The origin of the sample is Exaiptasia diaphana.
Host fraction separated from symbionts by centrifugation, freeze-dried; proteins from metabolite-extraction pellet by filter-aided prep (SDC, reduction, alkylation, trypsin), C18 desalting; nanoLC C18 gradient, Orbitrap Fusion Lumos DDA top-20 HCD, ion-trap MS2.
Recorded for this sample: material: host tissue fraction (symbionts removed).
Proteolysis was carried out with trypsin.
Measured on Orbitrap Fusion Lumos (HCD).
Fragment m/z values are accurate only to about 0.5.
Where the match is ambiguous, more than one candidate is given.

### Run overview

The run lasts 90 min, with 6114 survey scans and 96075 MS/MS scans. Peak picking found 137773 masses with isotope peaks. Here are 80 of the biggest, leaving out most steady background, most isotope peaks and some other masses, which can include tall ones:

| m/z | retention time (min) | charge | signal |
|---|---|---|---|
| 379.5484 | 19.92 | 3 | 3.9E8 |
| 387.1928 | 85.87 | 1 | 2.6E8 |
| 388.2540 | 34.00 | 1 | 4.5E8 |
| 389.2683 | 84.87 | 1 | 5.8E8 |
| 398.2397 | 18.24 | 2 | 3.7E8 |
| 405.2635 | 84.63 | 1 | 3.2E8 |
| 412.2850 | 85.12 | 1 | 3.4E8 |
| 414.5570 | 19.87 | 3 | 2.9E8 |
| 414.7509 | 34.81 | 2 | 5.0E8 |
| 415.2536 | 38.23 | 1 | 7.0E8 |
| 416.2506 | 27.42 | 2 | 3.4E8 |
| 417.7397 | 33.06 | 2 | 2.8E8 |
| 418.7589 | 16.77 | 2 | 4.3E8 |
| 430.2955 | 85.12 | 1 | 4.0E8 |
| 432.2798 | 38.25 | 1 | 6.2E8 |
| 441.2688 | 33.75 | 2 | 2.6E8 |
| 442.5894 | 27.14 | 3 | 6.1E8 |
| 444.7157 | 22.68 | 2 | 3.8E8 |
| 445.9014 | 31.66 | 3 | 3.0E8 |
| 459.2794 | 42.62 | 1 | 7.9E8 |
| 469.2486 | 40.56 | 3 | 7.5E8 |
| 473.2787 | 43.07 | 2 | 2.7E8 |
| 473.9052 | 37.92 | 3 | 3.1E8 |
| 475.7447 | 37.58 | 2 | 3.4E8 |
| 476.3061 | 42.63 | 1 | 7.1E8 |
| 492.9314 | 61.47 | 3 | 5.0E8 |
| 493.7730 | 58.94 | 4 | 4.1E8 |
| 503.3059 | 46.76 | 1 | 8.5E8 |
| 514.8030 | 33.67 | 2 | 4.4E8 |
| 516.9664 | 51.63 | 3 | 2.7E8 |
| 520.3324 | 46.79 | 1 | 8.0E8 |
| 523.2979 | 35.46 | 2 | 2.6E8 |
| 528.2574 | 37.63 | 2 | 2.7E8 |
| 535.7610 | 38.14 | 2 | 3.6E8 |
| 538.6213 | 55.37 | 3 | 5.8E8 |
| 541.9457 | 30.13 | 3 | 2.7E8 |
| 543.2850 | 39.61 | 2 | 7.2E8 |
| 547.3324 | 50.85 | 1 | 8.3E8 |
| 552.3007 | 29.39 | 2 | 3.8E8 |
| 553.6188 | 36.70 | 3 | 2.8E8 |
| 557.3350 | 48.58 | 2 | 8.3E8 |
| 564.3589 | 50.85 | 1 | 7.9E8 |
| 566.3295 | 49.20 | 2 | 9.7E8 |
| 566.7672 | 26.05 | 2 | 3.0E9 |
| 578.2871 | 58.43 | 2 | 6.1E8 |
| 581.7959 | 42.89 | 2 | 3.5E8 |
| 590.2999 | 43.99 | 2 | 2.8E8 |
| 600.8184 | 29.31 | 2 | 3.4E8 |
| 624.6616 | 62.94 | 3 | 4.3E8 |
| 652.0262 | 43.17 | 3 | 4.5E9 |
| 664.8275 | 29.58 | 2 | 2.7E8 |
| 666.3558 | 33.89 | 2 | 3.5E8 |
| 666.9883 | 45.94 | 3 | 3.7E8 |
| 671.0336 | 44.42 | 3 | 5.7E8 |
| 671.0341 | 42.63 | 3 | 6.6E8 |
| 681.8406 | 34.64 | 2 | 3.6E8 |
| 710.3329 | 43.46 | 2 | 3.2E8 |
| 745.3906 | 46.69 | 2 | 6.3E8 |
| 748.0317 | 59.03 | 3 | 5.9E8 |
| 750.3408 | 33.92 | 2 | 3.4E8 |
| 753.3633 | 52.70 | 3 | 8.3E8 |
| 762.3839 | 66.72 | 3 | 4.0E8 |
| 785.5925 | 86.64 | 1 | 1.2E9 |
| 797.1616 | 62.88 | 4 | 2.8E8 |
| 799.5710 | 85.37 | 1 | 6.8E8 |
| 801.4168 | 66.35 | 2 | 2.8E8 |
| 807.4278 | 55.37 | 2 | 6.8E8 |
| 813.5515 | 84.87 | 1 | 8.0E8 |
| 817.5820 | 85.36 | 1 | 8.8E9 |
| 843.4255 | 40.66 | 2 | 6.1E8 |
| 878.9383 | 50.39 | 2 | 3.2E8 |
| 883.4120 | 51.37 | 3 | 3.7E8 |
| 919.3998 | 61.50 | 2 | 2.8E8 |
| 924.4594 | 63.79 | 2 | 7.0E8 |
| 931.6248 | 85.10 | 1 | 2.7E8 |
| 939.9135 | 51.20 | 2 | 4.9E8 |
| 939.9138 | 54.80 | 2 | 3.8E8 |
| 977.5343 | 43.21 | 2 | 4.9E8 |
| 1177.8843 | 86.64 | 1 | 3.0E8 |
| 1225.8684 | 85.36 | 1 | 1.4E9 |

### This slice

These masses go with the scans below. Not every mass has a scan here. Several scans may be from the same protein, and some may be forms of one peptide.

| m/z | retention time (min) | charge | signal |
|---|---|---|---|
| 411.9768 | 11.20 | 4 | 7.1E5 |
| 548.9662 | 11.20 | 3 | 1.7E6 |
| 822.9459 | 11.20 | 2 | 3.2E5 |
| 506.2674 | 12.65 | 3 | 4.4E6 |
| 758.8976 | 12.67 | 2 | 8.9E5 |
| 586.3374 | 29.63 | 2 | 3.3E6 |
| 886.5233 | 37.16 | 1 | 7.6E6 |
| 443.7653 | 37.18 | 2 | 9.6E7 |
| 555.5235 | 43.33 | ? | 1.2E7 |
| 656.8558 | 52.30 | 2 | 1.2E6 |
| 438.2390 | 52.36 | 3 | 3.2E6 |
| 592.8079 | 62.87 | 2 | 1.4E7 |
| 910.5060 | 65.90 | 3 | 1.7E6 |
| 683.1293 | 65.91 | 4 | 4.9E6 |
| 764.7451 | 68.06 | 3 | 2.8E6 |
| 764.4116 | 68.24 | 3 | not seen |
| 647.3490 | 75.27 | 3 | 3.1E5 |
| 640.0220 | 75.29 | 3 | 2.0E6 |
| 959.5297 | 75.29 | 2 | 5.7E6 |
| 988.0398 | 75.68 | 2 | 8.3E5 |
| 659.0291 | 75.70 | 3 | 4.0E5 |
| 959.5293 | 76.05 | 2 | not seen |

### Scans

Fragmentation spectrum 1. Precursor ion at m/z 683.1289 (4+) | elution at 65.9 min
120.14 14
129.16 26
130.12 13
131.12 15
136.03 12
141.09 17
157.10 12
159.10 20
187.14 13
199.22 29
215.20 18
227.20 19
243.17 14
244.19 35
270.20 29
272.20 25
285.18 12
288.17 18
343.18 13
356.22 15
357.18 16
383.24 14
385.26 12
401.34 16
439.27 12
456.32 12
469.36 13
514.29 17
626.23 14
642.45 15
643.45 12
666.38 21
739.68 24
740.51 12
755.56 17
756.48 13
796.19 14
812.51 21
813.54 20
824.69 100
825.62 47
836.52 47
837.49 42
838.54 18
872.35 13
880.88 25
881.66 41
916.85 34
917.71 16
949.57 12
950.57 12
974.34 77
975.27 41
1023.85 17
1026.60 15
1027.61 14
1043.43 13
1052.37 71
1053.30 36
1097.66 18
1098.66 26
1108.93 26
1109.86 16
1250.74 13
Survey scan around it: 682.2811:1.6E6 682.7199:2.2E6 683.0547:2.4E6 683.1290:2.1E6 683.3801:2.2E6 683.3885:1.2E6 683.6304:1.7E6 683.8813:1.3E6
What it could be:
1) GTELLLGVDALGLNIYEKEDKLTPK - secure
Peak annotations: 244.19 -> y2 +PK | 1250.74 -> y10 | 796.19 -> y13 2+ +LNI | 824.69 -> y14 2+ +G | 880.88 -> y15 2+ +L | 916.85 -> y16 2+ +A | 974.34 -> y17 2+ +D | 1023.85 -> y18 2+ +V | 1052.37 -> y19 2+ +G | 1108.93 -> y20 2+ +L | 159.10 -> b2 +GT | 288.17 -> b3 +E | 401.34 -> b4 +L | 514.29 -> b5 +L | 950.57 -> b18 2+ | 129.16 -> y1-H2O | 227.20 -> y2-NH3 | 812.51 -> y7-H2O | 141.09 -> b2-H2O | 270.20 -> b3-H2O | 383.24 -> b4-H2O | 666.38 -> b7-H2O | 131.12 -> a2 | 739.68 -> y12 2+ or y20 3+ | 136.03 -> Imm-Y

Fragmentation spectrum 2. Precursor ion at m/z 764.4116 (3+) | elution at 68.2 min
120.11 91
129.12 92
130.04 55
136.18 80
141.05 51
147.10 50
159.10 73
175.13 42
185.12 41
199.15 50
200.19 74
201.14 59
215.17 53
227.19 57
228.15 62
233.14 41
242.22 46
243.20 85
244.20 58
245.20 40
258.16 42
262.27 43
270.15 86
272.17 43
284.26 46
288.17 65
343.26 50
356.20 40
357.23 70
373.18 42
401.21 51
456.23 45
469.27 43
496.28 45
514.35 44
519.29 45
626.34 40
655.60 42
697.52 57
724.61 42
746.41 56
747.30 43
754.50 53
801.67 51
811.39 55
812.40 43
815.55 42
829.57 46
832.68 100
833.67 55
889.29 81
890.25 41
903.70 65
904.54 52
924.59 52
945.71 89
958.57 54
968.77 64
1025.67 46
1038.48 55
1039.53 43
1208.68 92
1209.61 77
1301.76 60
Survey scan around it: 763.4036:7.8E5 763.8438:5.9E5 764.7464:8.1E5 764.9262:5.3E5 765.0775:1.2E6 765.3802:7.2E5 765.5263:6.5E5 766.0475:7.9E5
What it could be:
1) GTELLLGVDALGLNIYEKEDK via the M+1 peak - secure
Peak annotations: 147.10 -> y1 +K | 262.27 -> y2 +D | 519.29 -> y4 +KE | 811.39 -> y6 +YE | 924.59 -> y7 +I | 1038.48 -> y8 +N | 1208.68 -> y10 +GL | 754.50 -> y13 2+ +DAL | 832.68 -> y15 2+ +GV | 889.29 -> y16 2+ +L | 945.71 -> y17 2+ +L | 159.10 -> b2 +GT | 288.17 -> b3 +E | 401.21 -> b4 +L | 514.35 -> b5 +L | 129.12 -> y1-H2O | 136.18 -> Imm-Y | 1039.53 -> y8 isotope | 1209.61 -> y10 isotope

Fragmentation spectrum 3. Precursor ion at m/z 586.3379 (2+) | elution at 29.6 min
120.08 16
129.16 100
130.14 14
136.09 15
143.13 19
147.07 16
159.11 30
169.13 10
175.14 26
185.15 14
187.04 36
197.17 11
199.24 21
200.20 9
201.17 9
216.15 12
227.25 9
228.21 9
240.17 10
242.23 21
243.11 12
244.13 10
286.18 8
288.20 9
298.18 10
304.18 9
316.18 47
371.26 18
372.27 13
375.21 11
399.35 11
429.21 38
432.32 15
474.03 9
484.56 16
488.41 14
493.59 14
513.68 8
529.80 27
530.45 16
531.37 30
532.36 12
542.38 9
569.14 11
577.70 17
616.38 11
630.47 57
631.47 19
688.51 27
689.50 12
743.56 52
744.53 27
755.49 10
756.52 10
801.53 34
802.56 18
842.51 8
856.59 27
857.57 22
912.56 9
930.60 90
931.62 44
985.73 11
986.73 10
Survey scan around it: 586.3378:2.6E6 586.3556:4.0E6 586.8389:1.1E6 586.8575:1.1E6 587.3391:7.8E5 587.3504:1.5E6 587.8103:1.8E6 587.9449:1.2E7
What it could be:
1) DAELLVVKER - secure
Peak annotations: 175.14 -> y1 +R | 304.18 -> y2 +E | 432.32 -> y3 +K | 531.37 -> y4 +V | 630.47 -> y5 +V | 743.56 -> y6 +L | 856.59 -> y7 +L | 985.73 -> y8 +E | 493.59 -> y8 2+ | 187.04 -> b2 +DA | 316.18 -> b3 +E | 429.21 -> b4 +L | 542.38 -> b5 +L | 286.18 -> y2-H2O | 169.13 -> b2-H2O | 298.18 -> b3-H2O | 159.11 -> a2 | 288.20 -> a3 | 532.36 -> y4 isotope | 631.47 -> y5 isotope | 744.53 -> y6 isotope

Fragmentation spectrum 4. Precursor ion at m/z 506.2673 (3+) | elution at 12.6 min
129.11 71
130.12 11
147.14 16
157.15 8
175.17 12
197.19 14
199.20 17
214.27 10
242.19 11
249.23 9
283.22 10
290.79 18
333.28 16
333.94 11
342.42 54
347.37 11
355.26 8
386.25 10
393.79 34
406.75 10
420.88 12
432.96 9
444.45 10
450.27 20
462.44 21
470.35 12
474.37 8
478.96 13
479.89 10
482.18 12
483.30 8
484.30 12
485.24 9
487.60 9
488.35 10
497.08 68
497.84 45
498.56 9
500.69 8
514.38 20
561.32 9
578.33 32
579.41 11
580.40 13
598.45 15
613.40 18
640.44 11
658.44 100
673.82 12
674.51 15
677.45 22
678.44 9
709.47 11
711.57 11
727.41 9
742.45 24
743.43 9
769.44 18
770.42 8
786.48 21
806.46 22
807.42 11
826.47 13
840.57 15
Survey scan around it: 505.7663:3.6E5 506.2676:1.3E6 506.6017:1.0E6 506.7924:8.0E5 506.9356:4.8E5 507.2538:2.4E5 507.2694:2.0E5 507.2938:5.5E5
What it could be:
1) RKPDTIEVQQM(+15.99)R - secure
Peak annotations: 175.17 -> y1 +R | 450.27 -> y3 +QM(+15.99) | 578.33 -> y4 +Q | 677.45 -> y5 +V | 806.46 -> y6 +E | 249.23 -> b4 2+ | 711.57 -> b6 +TI | 840.57 -> b7 +E | 420.88 -> b7 2+ | 470.35 -> b8 2+ +V | 157.15 -> y1-H2O | 561.32 -> y4-NH3 | 580.40 -> b5-H2O | 129.11 -> a1 | 598.45 -> b5 or b10 2+ | 579.41 -> y4 isotope | 678.44 -> y5 isotope | 807.42 -> y6 isotope

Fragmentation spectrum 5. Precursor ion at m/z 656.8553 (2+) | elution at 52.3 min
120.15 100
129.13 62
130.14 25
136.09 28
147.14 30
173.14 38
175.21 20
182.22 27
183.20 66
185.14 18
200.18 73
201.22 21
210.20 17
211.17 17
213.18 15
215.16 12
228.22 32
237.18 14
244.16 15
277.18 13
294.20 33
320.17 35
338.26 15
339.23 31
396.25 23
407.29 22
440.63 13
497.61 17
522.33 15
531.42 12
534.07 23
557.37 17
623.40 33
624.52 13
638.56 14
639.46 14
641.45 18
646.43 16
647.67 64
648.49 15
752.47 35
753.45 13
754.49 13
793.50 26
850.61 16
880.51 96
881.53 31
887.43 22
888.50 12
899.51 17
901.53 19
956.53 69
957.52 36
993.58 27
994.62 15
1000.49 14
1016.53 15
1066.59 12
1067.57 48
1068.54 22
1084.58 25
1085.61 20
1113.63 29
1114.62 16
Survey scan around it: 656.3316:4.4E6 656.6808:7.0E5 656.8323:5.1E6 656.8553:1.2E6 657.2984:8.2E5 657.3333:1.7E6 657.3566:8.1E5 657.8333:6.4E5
What it could be:
1) KAPDFIFFTAR - secure
Peak annotations: 175.21 -> y1 +R | 641.45 -> y5 | 901.53 -> y7 +FI | 1016.53 -> y8 +D | 1113.63 -> y9 +P | 557.37 -> y9 2+ | 200.18 -> b2 +KA | 1067.57 -> b9 | 228.22 -> y2-H2O | 182.22 -> b2-H2O | 183.20 -> b2-NH3 | 647.67 -> precursor-H2O 2+ | 120.15 -> Imm-F | 1068.54 -> b9 isotope | 1114.62 -> y9 isotope

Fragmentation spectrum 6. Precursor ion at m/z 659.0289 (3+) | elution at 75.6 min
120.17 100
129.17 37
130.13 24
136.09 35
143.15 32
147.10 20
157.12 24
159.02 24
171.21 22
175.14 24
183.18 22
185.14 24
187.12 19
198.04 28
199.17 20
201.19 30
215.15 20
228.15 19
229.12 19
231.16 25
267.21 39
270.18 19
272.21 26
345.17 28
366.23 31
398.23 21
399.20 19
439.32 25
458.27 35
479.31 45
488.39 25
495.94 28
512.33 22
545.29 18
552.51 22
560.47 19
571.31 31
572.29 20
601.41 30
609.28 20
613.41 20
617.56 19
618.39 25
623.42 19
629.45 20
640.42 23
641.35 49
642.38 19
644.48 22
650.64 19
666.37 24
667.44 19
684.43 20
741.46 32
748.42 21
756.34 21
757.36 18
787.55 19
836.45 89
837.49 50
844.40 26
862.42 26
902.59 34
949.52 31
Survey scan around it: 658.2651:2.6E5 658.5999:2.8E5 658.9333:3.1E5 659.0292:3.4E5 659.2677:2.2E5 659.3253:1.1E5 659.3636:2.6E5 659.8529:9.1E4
What it could be:
1) (+57.02)-GTELLLGVDALGLNIYEK - favoured
Peak annotations: 147.10 -> y1 +K | 439.32 -> y3 +YE | 666.37 -> y5 +NI | 836.45 -> y7 +GL | 949.52 -> y8 +L | 345.17 -> b3 +(+57.02)-GTE | 458.27 -> b4 +L | 571.31 -> b5 +L | 684.43 -> b6 +L | 741.46 -> b7 +G | 129.17 -> y1-H2O | 136.09 -> Imm-Y | 837.49 -> y7 isotope

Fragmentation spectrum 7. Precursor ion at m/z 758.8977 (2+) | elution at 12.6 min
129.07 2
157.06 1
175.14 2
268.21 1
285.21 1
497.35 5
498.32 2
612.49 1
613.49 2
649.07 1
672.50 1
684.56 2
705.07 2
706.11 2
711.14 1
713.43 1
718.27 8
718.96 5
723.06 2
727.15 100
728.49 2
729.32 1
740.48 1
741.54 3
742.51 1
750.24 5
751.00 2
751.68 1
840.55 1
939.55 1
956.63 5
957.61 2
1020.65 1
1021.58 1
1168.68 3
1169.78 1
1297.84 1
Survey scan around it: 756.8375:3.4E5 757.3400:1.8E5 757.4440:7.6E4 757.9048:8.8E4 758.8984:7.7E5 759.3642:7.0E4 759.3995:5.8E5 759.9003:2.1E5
What it could be:
1) RKPDTIEVQQM(+15.99)R - probable
Peak annotations: 175.14 -> y1 +R | 497.35 -> b4 | 840.55 -> b7 +TIE | 129.07 -> a1 | 750.24 -> precursor-H2O 2+ | 498.32 -> b4 isotope

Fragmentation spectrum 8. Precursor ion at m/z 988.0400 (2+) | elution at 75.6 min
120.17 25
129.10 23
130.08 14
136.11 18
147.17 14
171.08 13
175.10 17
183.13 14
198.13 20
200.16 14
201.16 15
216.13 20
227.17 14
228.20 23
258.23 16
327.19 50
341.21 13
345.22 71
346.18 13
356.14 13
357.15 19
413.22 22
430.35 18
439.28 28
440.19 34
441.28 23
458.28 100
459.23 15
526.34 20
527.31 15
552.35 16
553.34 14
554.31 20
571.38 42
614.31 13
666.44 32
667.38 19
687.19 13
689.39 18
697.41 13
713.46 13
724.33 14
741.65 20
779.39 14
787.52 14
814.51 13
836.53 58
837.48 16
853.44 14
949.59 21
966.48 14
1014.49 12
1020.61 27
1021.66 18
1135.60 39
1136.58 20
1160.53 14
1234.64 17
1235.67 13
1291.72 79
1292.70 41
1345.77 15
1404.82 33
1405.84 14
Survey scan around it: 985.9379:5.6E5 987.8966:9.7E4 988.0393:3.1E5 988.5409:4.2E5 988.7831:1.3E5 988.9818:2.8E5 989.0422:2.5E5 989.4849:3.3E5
What it could be:
1) (+57.02)-GTELLLGVDALGLNIYEK - uncertain
Peak annotations: 147.17 -> y1 +K | 439.28 -> y3 +YE | 552.35 -> y4 +I | 666.44 -> y5 +N | 779.39 -> y6 +L | 836.53 -> y7 +G | 949.59 -> y8 +L | 1020.61 -> y9 +A | 1135.60 -> y10 +D | 1234.64 -> y11 +V | 1291.72 -> y12 +G | 1404.82 -> y13 +L | 216.13 -> b2 +(+57.02)-GT | 345.22 -> b3 +E | 458.28 -> b4 +L | 571.38 -> b5 +L | 129.10 -> y1-H2O | 258.23 -> y2-H2O | 198.13 -> b2-H2O | 327.19 -> b3-H2O | 440.19 -> b4-H2O | 430.35 -> a4 | 713.46 -> a7 | 136.11 -> Imm-Y | 459.23 -> b4 isotope | 837.48 -> y7 isotope | 1021.66 -> y9 isotope | 1136.58 -> y10 isotope | 1235.67 -> y11 isotope | 1292.70 -> y12 isotope

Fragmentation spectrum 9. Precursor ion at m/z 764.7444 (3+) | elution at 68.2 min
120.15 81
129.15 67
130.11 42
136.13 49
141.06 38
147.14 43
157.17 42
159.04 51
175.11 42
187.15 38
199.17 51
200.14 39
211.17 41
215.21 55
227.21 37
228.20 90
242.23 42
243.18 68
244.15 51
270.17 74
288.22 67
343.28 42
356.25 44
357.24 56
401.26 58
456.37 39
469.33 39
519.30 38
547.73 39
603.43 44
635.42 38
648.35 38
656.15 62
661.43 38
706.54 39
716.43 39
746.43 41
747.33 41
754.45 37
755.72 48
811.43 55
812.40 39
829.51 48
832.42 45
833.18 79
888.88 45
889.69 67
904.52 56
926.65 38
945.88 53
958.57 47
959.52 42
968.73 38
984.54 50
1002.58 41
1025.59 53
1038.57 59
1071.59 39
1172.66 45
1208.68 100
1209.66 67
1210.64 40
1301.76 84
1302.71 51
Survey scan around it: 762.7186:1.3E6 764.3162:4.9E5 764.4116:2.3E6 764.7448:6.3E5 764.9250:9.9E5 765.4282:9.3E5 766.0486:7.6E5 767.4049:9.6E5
What it could be:
1) GTELLLGVDALGLNIYEKEDK via the M+2 peak - secure
Peak annotations: 147.14 -> y1 +K | 519.30 -> y4 +KED | 648.35 -> y5 +E | 811.43 -> y6 +Y | 1038.57 -> y8 +NI | 1208.68 -> y10 +GL | 661.43 -> y11 2+ +L | 754.45 -> y13 2+ +DA | 832.42 -> y15 2+ +GV | 888.88 -> y16 2+ +L | 945.88 -> y17 2+ +L | 159.04 -> b2 +GT | 288.22 -> b3 +E | 401.26 -> b4 +L | 129.15 -> y1-H2O | 270.17 -> b3-H2O | 136.13 -> Imm-Y | 1209.66 -> y10 isotope

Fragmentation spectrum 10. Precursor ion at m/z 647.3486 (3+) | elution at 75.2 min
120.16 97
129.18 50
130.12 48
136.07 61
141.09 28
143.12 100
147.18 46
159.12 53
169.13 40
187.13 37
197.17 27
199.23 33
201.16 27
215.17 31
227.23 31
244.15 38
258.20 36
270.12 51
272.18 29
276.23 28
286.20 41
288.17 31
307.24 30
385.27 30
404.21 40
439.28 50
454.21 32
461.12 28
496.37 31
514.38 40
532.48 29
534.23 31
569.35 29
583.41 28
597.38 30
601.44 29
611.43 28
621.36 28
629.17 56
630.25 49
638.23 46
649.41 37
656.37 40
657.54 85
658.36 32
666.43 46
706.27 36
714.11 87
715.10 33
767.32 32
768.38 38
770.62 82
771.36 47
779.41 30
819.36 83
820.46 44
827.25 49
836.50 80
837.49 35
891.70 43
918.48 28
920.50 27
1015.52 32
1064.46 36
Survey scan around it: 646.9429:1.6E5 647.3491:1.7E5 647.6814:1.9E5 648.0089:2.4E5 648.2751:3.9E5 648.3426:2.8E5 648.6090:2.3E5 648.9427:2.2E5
Against scan 1, this peptide measures about 789.46 Da lighter. The peaks in common include scan 1's b2, b3 and b5. Moved by the same mass, divided by the ion's charge: that scan's y19 2+ to 657.54 (y12 2+ here), y20 2+ to 714.11 (y13 2+ here).
What it could be:
1) GTELLLGVDALGLNIYEK + a sodium ion in place of a proton (+21.982 Da) (site open) - probable
Peak annotations: 147.18 -> y1 +K | 276.23 -> y2 +E | 439.28 -> y3 +Y | 666.43 -> y5 +NI | 779.41 -> y6 +L | 836.50 -> y7 +G | 657.54 -> y12 2+ | 714.11 -> y13 2+ +L | 770.62 -> y14 2+ +L | 827.25 -> y15 2+ +L | 891.70 -> y16 2+ +E | 159.12 -> b2 +GT | 288.17 -> b3 +E | 201.16 -> b4 2+ +L | 514.38 -> b5 +L | 920.50 -> b9 | 461.12 -> b9 2+ | 638.23 -> b13 2+ | 129.18 -> y1-H2O | 141.09 -> b2-H2O | 270.12 -> b3-H2O | 496.37 -> b10 2+ or b5-H2O | 136.07 -> Imm-Y | 837.49 -> y7 isotope

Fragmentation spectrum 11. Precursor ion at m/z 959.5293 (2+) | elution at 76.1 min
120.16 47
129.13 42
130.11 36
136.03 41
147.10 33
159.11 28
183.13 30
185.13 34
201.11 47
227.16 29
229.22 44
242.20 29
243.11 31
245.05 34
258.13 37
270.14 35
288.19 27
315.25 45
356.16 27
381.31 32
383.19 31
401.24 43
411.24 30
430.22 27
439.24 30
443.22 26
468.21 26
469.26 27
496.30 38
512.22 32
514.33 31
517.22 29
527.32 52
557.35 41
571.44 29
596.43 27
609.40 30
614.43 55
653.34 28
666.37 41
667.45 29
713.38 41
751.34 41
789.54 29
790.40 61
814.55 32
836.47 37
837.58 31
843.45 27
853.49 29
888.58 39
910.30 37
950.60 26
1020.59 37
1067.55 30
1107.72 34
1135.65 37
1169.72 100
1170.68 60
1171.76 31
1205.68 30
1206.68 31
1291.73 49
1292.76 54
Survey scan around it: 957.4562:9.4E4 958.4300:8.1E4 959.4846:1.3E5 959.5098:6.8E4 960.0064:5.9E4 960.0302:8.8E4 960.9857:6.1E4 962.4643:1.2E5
Compared with scan 10, the neutral mass is about 21.98 Da lighter. Recurring here: that scan's b2, b3, b5, y1, y3, y5 and y7.
What it could be:
1) GTELLLGVDALGLNIYEK - secure
Peak annotations: 147.10 -> y1 +K | 439.24 -> y3 +YE | 666.37 -> y5 +NI | 836.47 -> y7 +GL | 1020.59 -> y9 +AL | 1135.65 -> y10 +D | 1291.73 -> y12 +GV | 159.11 -> b2 +GT | 288.19 -> b3 +E | 401.24 -> b4 +L | 514.33 -> b5 +L | 129.13 -> y1-H2O | 270.14 -> b3-H2O | 383.19 -> b4-H2O | 496.30 -> b5-H2O | 609.40 -> b6-H2O | 950.60 -> precursor-H2O 2+ | 136.03 -> Imm-Y

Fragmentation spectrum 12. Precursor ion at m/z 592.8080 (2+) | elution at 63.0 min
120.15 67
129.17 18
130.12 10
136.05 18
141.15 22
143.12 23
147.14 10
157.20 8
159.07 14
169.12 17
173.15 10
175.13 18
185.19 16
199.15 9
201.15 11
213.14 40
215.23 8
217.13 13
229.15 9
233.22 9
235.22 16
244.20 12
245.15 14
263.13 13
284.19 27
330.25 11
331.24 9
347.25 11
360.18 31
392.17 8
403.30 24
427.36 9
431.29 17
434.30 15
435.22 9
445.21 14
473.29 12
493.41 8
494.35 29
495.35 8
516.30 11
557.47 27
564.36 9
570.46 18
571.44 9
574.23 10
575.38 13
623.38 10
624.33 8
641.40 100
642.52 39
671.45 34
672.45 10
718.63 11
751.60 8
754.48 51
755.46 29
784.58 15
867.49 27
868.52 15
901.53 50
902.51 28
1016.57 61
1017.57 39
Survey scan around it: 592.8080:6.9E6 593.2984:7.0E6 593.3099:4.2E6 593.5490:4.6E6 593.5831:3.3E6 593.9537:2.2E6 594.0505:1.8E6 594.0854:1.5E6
Against scan 5, this peptide measures about 128.09 Da lighter. Shared peaks include that scan's y1, y5, y7, y8 and y9 2+.
What it could be:
1) APDFIFFTAR - secure
Peak annotations: 175.13 -> y1 +R | 347.25 -> y3 +TA | 494.35 -> y4 +F | 641.40 -> y5 +F | 754.48 -> y6 +I | 901.53 -> y7 +F | 1016.57 -> y8 +D | 557.47 -> y9 2+ +P | 169.12 -> b2 +AP | 284.19 -> b3 +D | 431.29 -> b4 +F | 157.20 -> y1-H2O | 229.15 -> y2-NH3 | 330.25 -> y3-NH3 | 623.38 -> y5-H2O | 141.15 -> a2 | 403.30 -> a4 | 516.30 -> a5 | 120.15 -> Imm-F | 495.35 -> y4 isotope | 642.52 -> y5 isotope | 755.46 -> y6 isotope | 902.51 -> y7 isotope | 1017.57 -> y8 isotope

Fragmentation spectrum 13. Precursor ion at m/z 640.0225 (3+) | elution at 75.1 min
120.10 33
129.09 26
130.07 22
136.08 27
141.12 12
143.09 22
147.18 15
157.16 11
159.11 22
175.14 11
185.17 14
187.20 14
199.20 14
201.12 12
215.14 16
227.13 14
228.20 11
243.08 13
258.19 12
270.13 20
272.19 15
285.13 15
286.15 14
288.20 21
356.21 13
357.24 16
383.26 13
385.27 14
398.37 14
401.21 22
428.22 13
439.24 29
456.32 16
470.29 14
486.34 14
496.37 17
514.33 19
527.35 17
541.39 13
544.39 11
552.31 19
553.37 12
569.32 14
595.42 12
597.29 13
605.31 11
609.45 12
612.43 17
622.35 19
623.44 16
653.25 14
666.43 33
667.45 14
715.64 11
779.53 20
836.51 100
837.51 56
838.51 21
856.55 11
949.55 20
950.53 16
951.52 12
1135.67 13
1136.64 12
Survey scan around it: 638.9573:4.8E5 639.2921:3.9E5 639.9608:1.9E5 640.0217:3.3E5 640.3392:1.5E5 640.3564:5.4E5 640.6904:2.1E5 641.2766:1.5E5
The same neutral mass as scan 11, in a different charge state. The peaks in common include that scan's b3, b4, b5, y1, y3, y5, y7 and y10.
What it could be:
1) GTELLLGVDALGLNIYEK - secure
Peak annotations: 147.18 -> y1 +K | 439.24 -> y3 +YE | 552.31 -> y4 +I | 666.43 -> y5 +N | 779.53 -> y6 +L | 836.51 -> y7 +G | 949.55 -> y8 +L | 1135.67 -> y10 +DA | 159.11 -> b2 +GT | 288.20 -> b3 +E | 401.21 -> b4 +L | 514.33 -> b5 +L | 129.09 -> y1-H2O | 258.19 -> y2-H2O | 141.12 -> b2-H2O | 270.13 -> b3-H2O | 383.26 -> b4-H2O | 486.34 -> a5 | 136.08 -> Imm-Y | 667.45 -> y5 isotope | 837.51 -> y7 isotope

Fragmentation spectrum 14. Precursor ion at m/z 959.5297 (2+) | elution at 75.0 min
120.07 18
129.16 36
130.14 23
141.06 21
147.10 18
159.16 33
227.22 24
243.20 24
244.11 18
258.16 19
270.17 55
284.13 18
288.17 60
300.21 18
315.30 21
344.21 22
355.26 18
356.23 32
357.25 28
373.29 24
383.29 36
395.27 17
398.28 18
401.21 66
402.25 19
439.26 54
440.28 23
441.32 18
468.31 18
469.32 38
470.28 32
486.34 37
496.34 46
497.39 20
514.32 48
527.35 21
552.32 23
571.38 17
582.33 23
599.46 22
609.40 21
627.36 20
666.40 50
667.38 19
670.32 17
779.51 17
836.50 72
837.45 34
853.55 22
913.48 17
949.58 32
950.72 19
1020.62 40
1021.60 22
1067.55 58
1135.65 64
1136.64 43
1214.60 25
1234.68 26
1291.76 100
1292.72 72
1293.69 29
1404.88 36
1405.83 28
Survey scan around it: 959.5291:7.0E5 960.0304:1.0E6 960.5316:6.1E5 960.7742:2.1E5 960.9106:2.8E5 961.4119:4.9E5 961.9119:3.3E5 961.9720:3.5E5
The same precursor as scan 11. Recurring here: scan 11's b5, y1, y3, y5, y7, y9, y10 and y12.
What it could be:
1) GTELLLGVDALGLNIYEK - secure
Peak annotations: 147.10 -> y1 +K | 439.26 -> y3 +YE | 552.32 -> y4 +I | 666.40 -> y5 +N | 779.51 -> y6 +L | 836.50 -> y7 +G | 949.58 -> y8 +L | 1020.62 -> y9 +A | 1135.65 -> y10 +D | 1234.68 -> y11 +V | 1291.76 -> y12 +G | 1404.88 -> y13 +L | 159.16 -> b2 +GT | 288.17 -> b3 +E | 401.21 -> b4 +L | 514.32 -> b5 +L | 627.36 -> b6 +L | 129.16 -> y1-H2O | 258.16 -> y2-H2O | 141.06 -> b2-H2O | 270.17 -> b3-H2O | 383.29 -> b4-H2O | 496.34 -> b5-H2O | 609.40 -> b6-H2O | 373.29 -> a4 | 486.34 -> a5 | 599.46 -> a6 | 402.25 -> b4 isotope | 497.39 -> b5-H2O isotope | 667.38 -> y5 isotope | 837.45 -> y7 isotope | 1021.60 -> y9 isotope | 1136.64 -> y10 isotope | 1292.72 -> y12 isotope | 1405.83 -> y13 isotope

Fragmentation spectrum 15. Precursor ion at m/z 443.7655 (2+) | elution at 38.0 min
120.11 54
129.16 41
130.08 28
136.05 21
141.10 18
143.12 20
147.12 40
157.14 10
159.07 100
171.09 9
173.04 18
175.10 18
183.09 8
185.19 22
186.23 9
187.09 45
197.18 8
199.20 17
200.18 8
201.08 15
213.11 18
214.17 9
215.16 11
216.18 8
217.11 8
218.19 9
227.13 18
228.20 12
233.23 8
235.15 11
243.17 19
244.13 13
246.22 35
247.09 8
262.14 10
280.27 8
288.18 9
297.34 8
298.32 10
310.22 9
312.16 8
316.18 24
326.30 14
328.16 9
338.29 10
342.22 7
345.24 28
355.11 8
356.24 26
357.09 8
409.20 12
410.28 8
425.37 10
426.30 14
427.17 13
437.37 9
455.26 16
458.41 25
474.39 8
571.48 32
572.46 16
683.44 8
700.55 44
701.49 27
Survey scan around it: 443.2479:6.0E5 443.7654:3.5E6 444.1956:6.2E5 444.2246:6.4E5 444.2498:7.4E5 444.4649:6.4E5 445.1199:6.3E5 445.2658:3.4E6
Compared with scan 3, the neutral mass is about 285.14 Da lighter. Recurring here: that scan's b2 and b3. Moved by the same mass: that scan's y3 to 147.12 (y1 here), y4 to 246.22 (y2 here), y5 to 345.24 (y3 here), y6 to 458.41 (y4 here), y7 to 571.48 (y5 here).
What it could be:
1) DAELLVVK - secure
Peak annotations: 147.12 -> y1 +K | 246.22 -> y2 +V | 345.24 -> y3 +V | 458.41 -> y4 +L | 571.48 -> y5 +L | 700.55 -> y6 +E | 187.09 -> b2 +DA | 316.18 -> b3 +E | 129.16 -> y1-H2O | 683.44 -> y6-NH3 | 159.07 -> a2 | 288.18 -> a3 | 572.46 -> y5 isotope

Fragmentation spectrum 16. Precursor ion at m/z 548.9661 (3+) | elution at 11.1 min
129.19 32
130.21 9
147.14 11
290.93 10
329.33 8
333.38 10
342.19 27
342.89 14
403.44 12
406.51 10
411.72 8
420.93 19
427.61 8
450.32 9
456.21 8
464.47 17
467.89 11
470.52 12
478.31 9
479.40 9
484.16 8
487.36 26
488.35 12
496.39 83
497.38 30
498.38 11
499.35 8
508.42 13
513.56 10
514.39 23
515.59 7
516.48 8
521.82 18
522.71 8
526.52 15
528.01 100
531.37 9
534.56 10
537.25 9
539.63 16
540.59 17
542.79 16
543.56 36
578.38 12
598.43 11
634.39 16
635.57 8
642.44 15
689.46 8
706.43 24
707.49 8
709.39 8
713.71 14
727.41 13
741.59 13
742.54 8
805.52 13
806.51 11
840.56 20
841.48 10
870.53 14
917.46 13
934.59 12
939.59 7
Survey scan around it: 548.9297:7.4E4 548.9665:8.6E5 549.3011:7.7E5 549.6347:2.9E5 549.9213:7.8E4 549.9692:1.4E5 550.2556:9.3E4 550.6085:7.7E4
Against scan 4, this peptide measures about 128.10 Da heavier. Recurring here: scan 4's b7, b7 2+ and b8 2+. Shifted by that mass: scan 4's y3 to 578.38 (y4 here), y4 to 706.43 (y5 here), y5 to 805.52 (y6 here), y6 to 934.59 (y7 here).
What it could be:
1) RKPDTIEVQQM(+15.99)RK - secure
Peak annotations: 147.14 -> y1 +K | 450.32 -> y3 +M(+15.99)R | 578.38 -> y4 +Q | 706.43 -> y5 +Q | 805.52 -> y6 +V | 403.44 -> y6 2+ | 934.59 -> y7 +E | 467.89 -> y7 2+ | 840.56 -> b7 | 420.93 -> b7 2+ | 939.59 -> b8 +V | 470.52 -> b8 2+ | 534.56 -> b9 2+ +Q | 689.46 -> y5-NH3 | 479.40 -> b4-H2O | 411.72 -> b7-H2O 2+ | 129.19 -> a1 or y1-H2O | 598.43 -> b5 or b10 2+ | 707.49 -> y5 isotope | 841.48 -> b7 isotope

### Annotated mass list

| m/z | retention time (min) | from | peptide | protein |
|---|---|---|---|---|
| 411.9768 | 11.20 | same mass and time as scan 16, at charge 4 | RKPDTIEVQQM(+15.99)RK | FERM domain-containing protein (A0A913X903) |
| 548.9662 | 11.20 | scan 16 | RKPDTIEVQQM(+15.99)RK | FERM domain-containing protein (A0A913X903) |
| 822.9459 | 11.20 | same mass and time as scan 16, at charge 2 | RKPDTIEVQQM(+15.99)RK | FERM domain-containing protein (A0A913X903) |
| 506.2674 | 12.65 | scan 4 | RKPDTIEVQQM(+15.99)R | FERM domain-containing protein (A0A913X903) |
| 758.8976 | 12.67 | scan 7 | RKPDTIEVQQM(+15.99)R | FERM domain-containing protein (A0A913X903) |
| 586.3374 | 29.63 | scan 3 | DAELLVVKER | FERM domain-containing protein (A0A913X903) |
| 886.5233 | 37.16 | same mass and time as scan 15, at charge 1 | DAELLVVK | FERM domain-containing protein (A0A913X903) |
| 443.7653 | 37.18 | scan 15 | DAELLVVK | FERM domain-containing protein (A0A913X903) |
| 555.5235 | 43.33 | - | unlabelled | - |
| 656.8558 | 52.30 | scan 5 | KAPDFIFFTAR | FERM domain-containing protein (A0A913X903) |
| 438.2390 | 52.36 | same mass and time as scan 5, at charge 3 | KAPDFIFFTAR | FERM domain-containing protein (A0A913X903) |
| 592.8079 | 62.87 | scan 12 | APDFIFFTAR | FERM domain-containing protein (A0A913X903) |
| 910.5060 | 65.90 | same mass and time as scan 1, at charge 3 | GTELLLGVDALGLNIYEKEDKLTPK | FERM domain-containing protein (A0A913X903) |
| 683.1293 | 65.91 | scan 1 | GTELLLGVDALGLNIYEKEDKLTPK | FERM domain-containing protein (A0A913X903) |
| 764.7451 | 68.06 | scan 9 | GTELLLGVDALGLNIYEKEDK via the M+2 peak | FERM domain-containing protein (A0A913X903) |
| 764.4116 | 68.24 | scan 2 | GTELLLGVDALGLNIYEKEDK via the M+1 peak | FERM domain-containing protein (A0A913X903) |
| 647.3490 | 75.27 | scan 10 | GTELLLGVDALGLNIYEK with a sodium ion in place of a proton (+21.982 Da) (unlocalised) | FERM domain-containing protein (A0A913X903) |
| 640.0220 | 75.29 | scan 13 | GTELLLGVDALGLNIYEK | FERM domain-containing protein (A0A913X903) |
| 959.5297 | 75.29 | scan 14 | GTELLLGVDALGLNIYEK | FERM domain-containing protein (A0A913X903) |
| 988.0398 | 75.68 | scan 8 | (+57.02)-GTELLLGVDALGLNIYEK (only a guess) | FERM domain-containing protein (A0A913X903), if the peptide is right |
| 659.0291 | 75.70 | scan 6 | (+57.02)-GTELLLGVDALGLNIYEK (uncertain) | FERM domain-containing protein (A0A913X903), if the peptide is right |
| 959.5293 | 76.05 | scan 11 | GTELLLGVDALGLNIYEK | FERM domain-containing protein (A0A913X903) |

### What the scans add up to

- Scans 1, 2, 3, 4, 5, 7, 9, 10, 11, 12, 13, 14, 15 and 16: 9 peptides of FERM domain-containing protein (A0A913X903). These scans cover residues 212-236, 262-272, 294-306 and 313-322 of its 565 residues. Scans 6 and 8 may belong here too.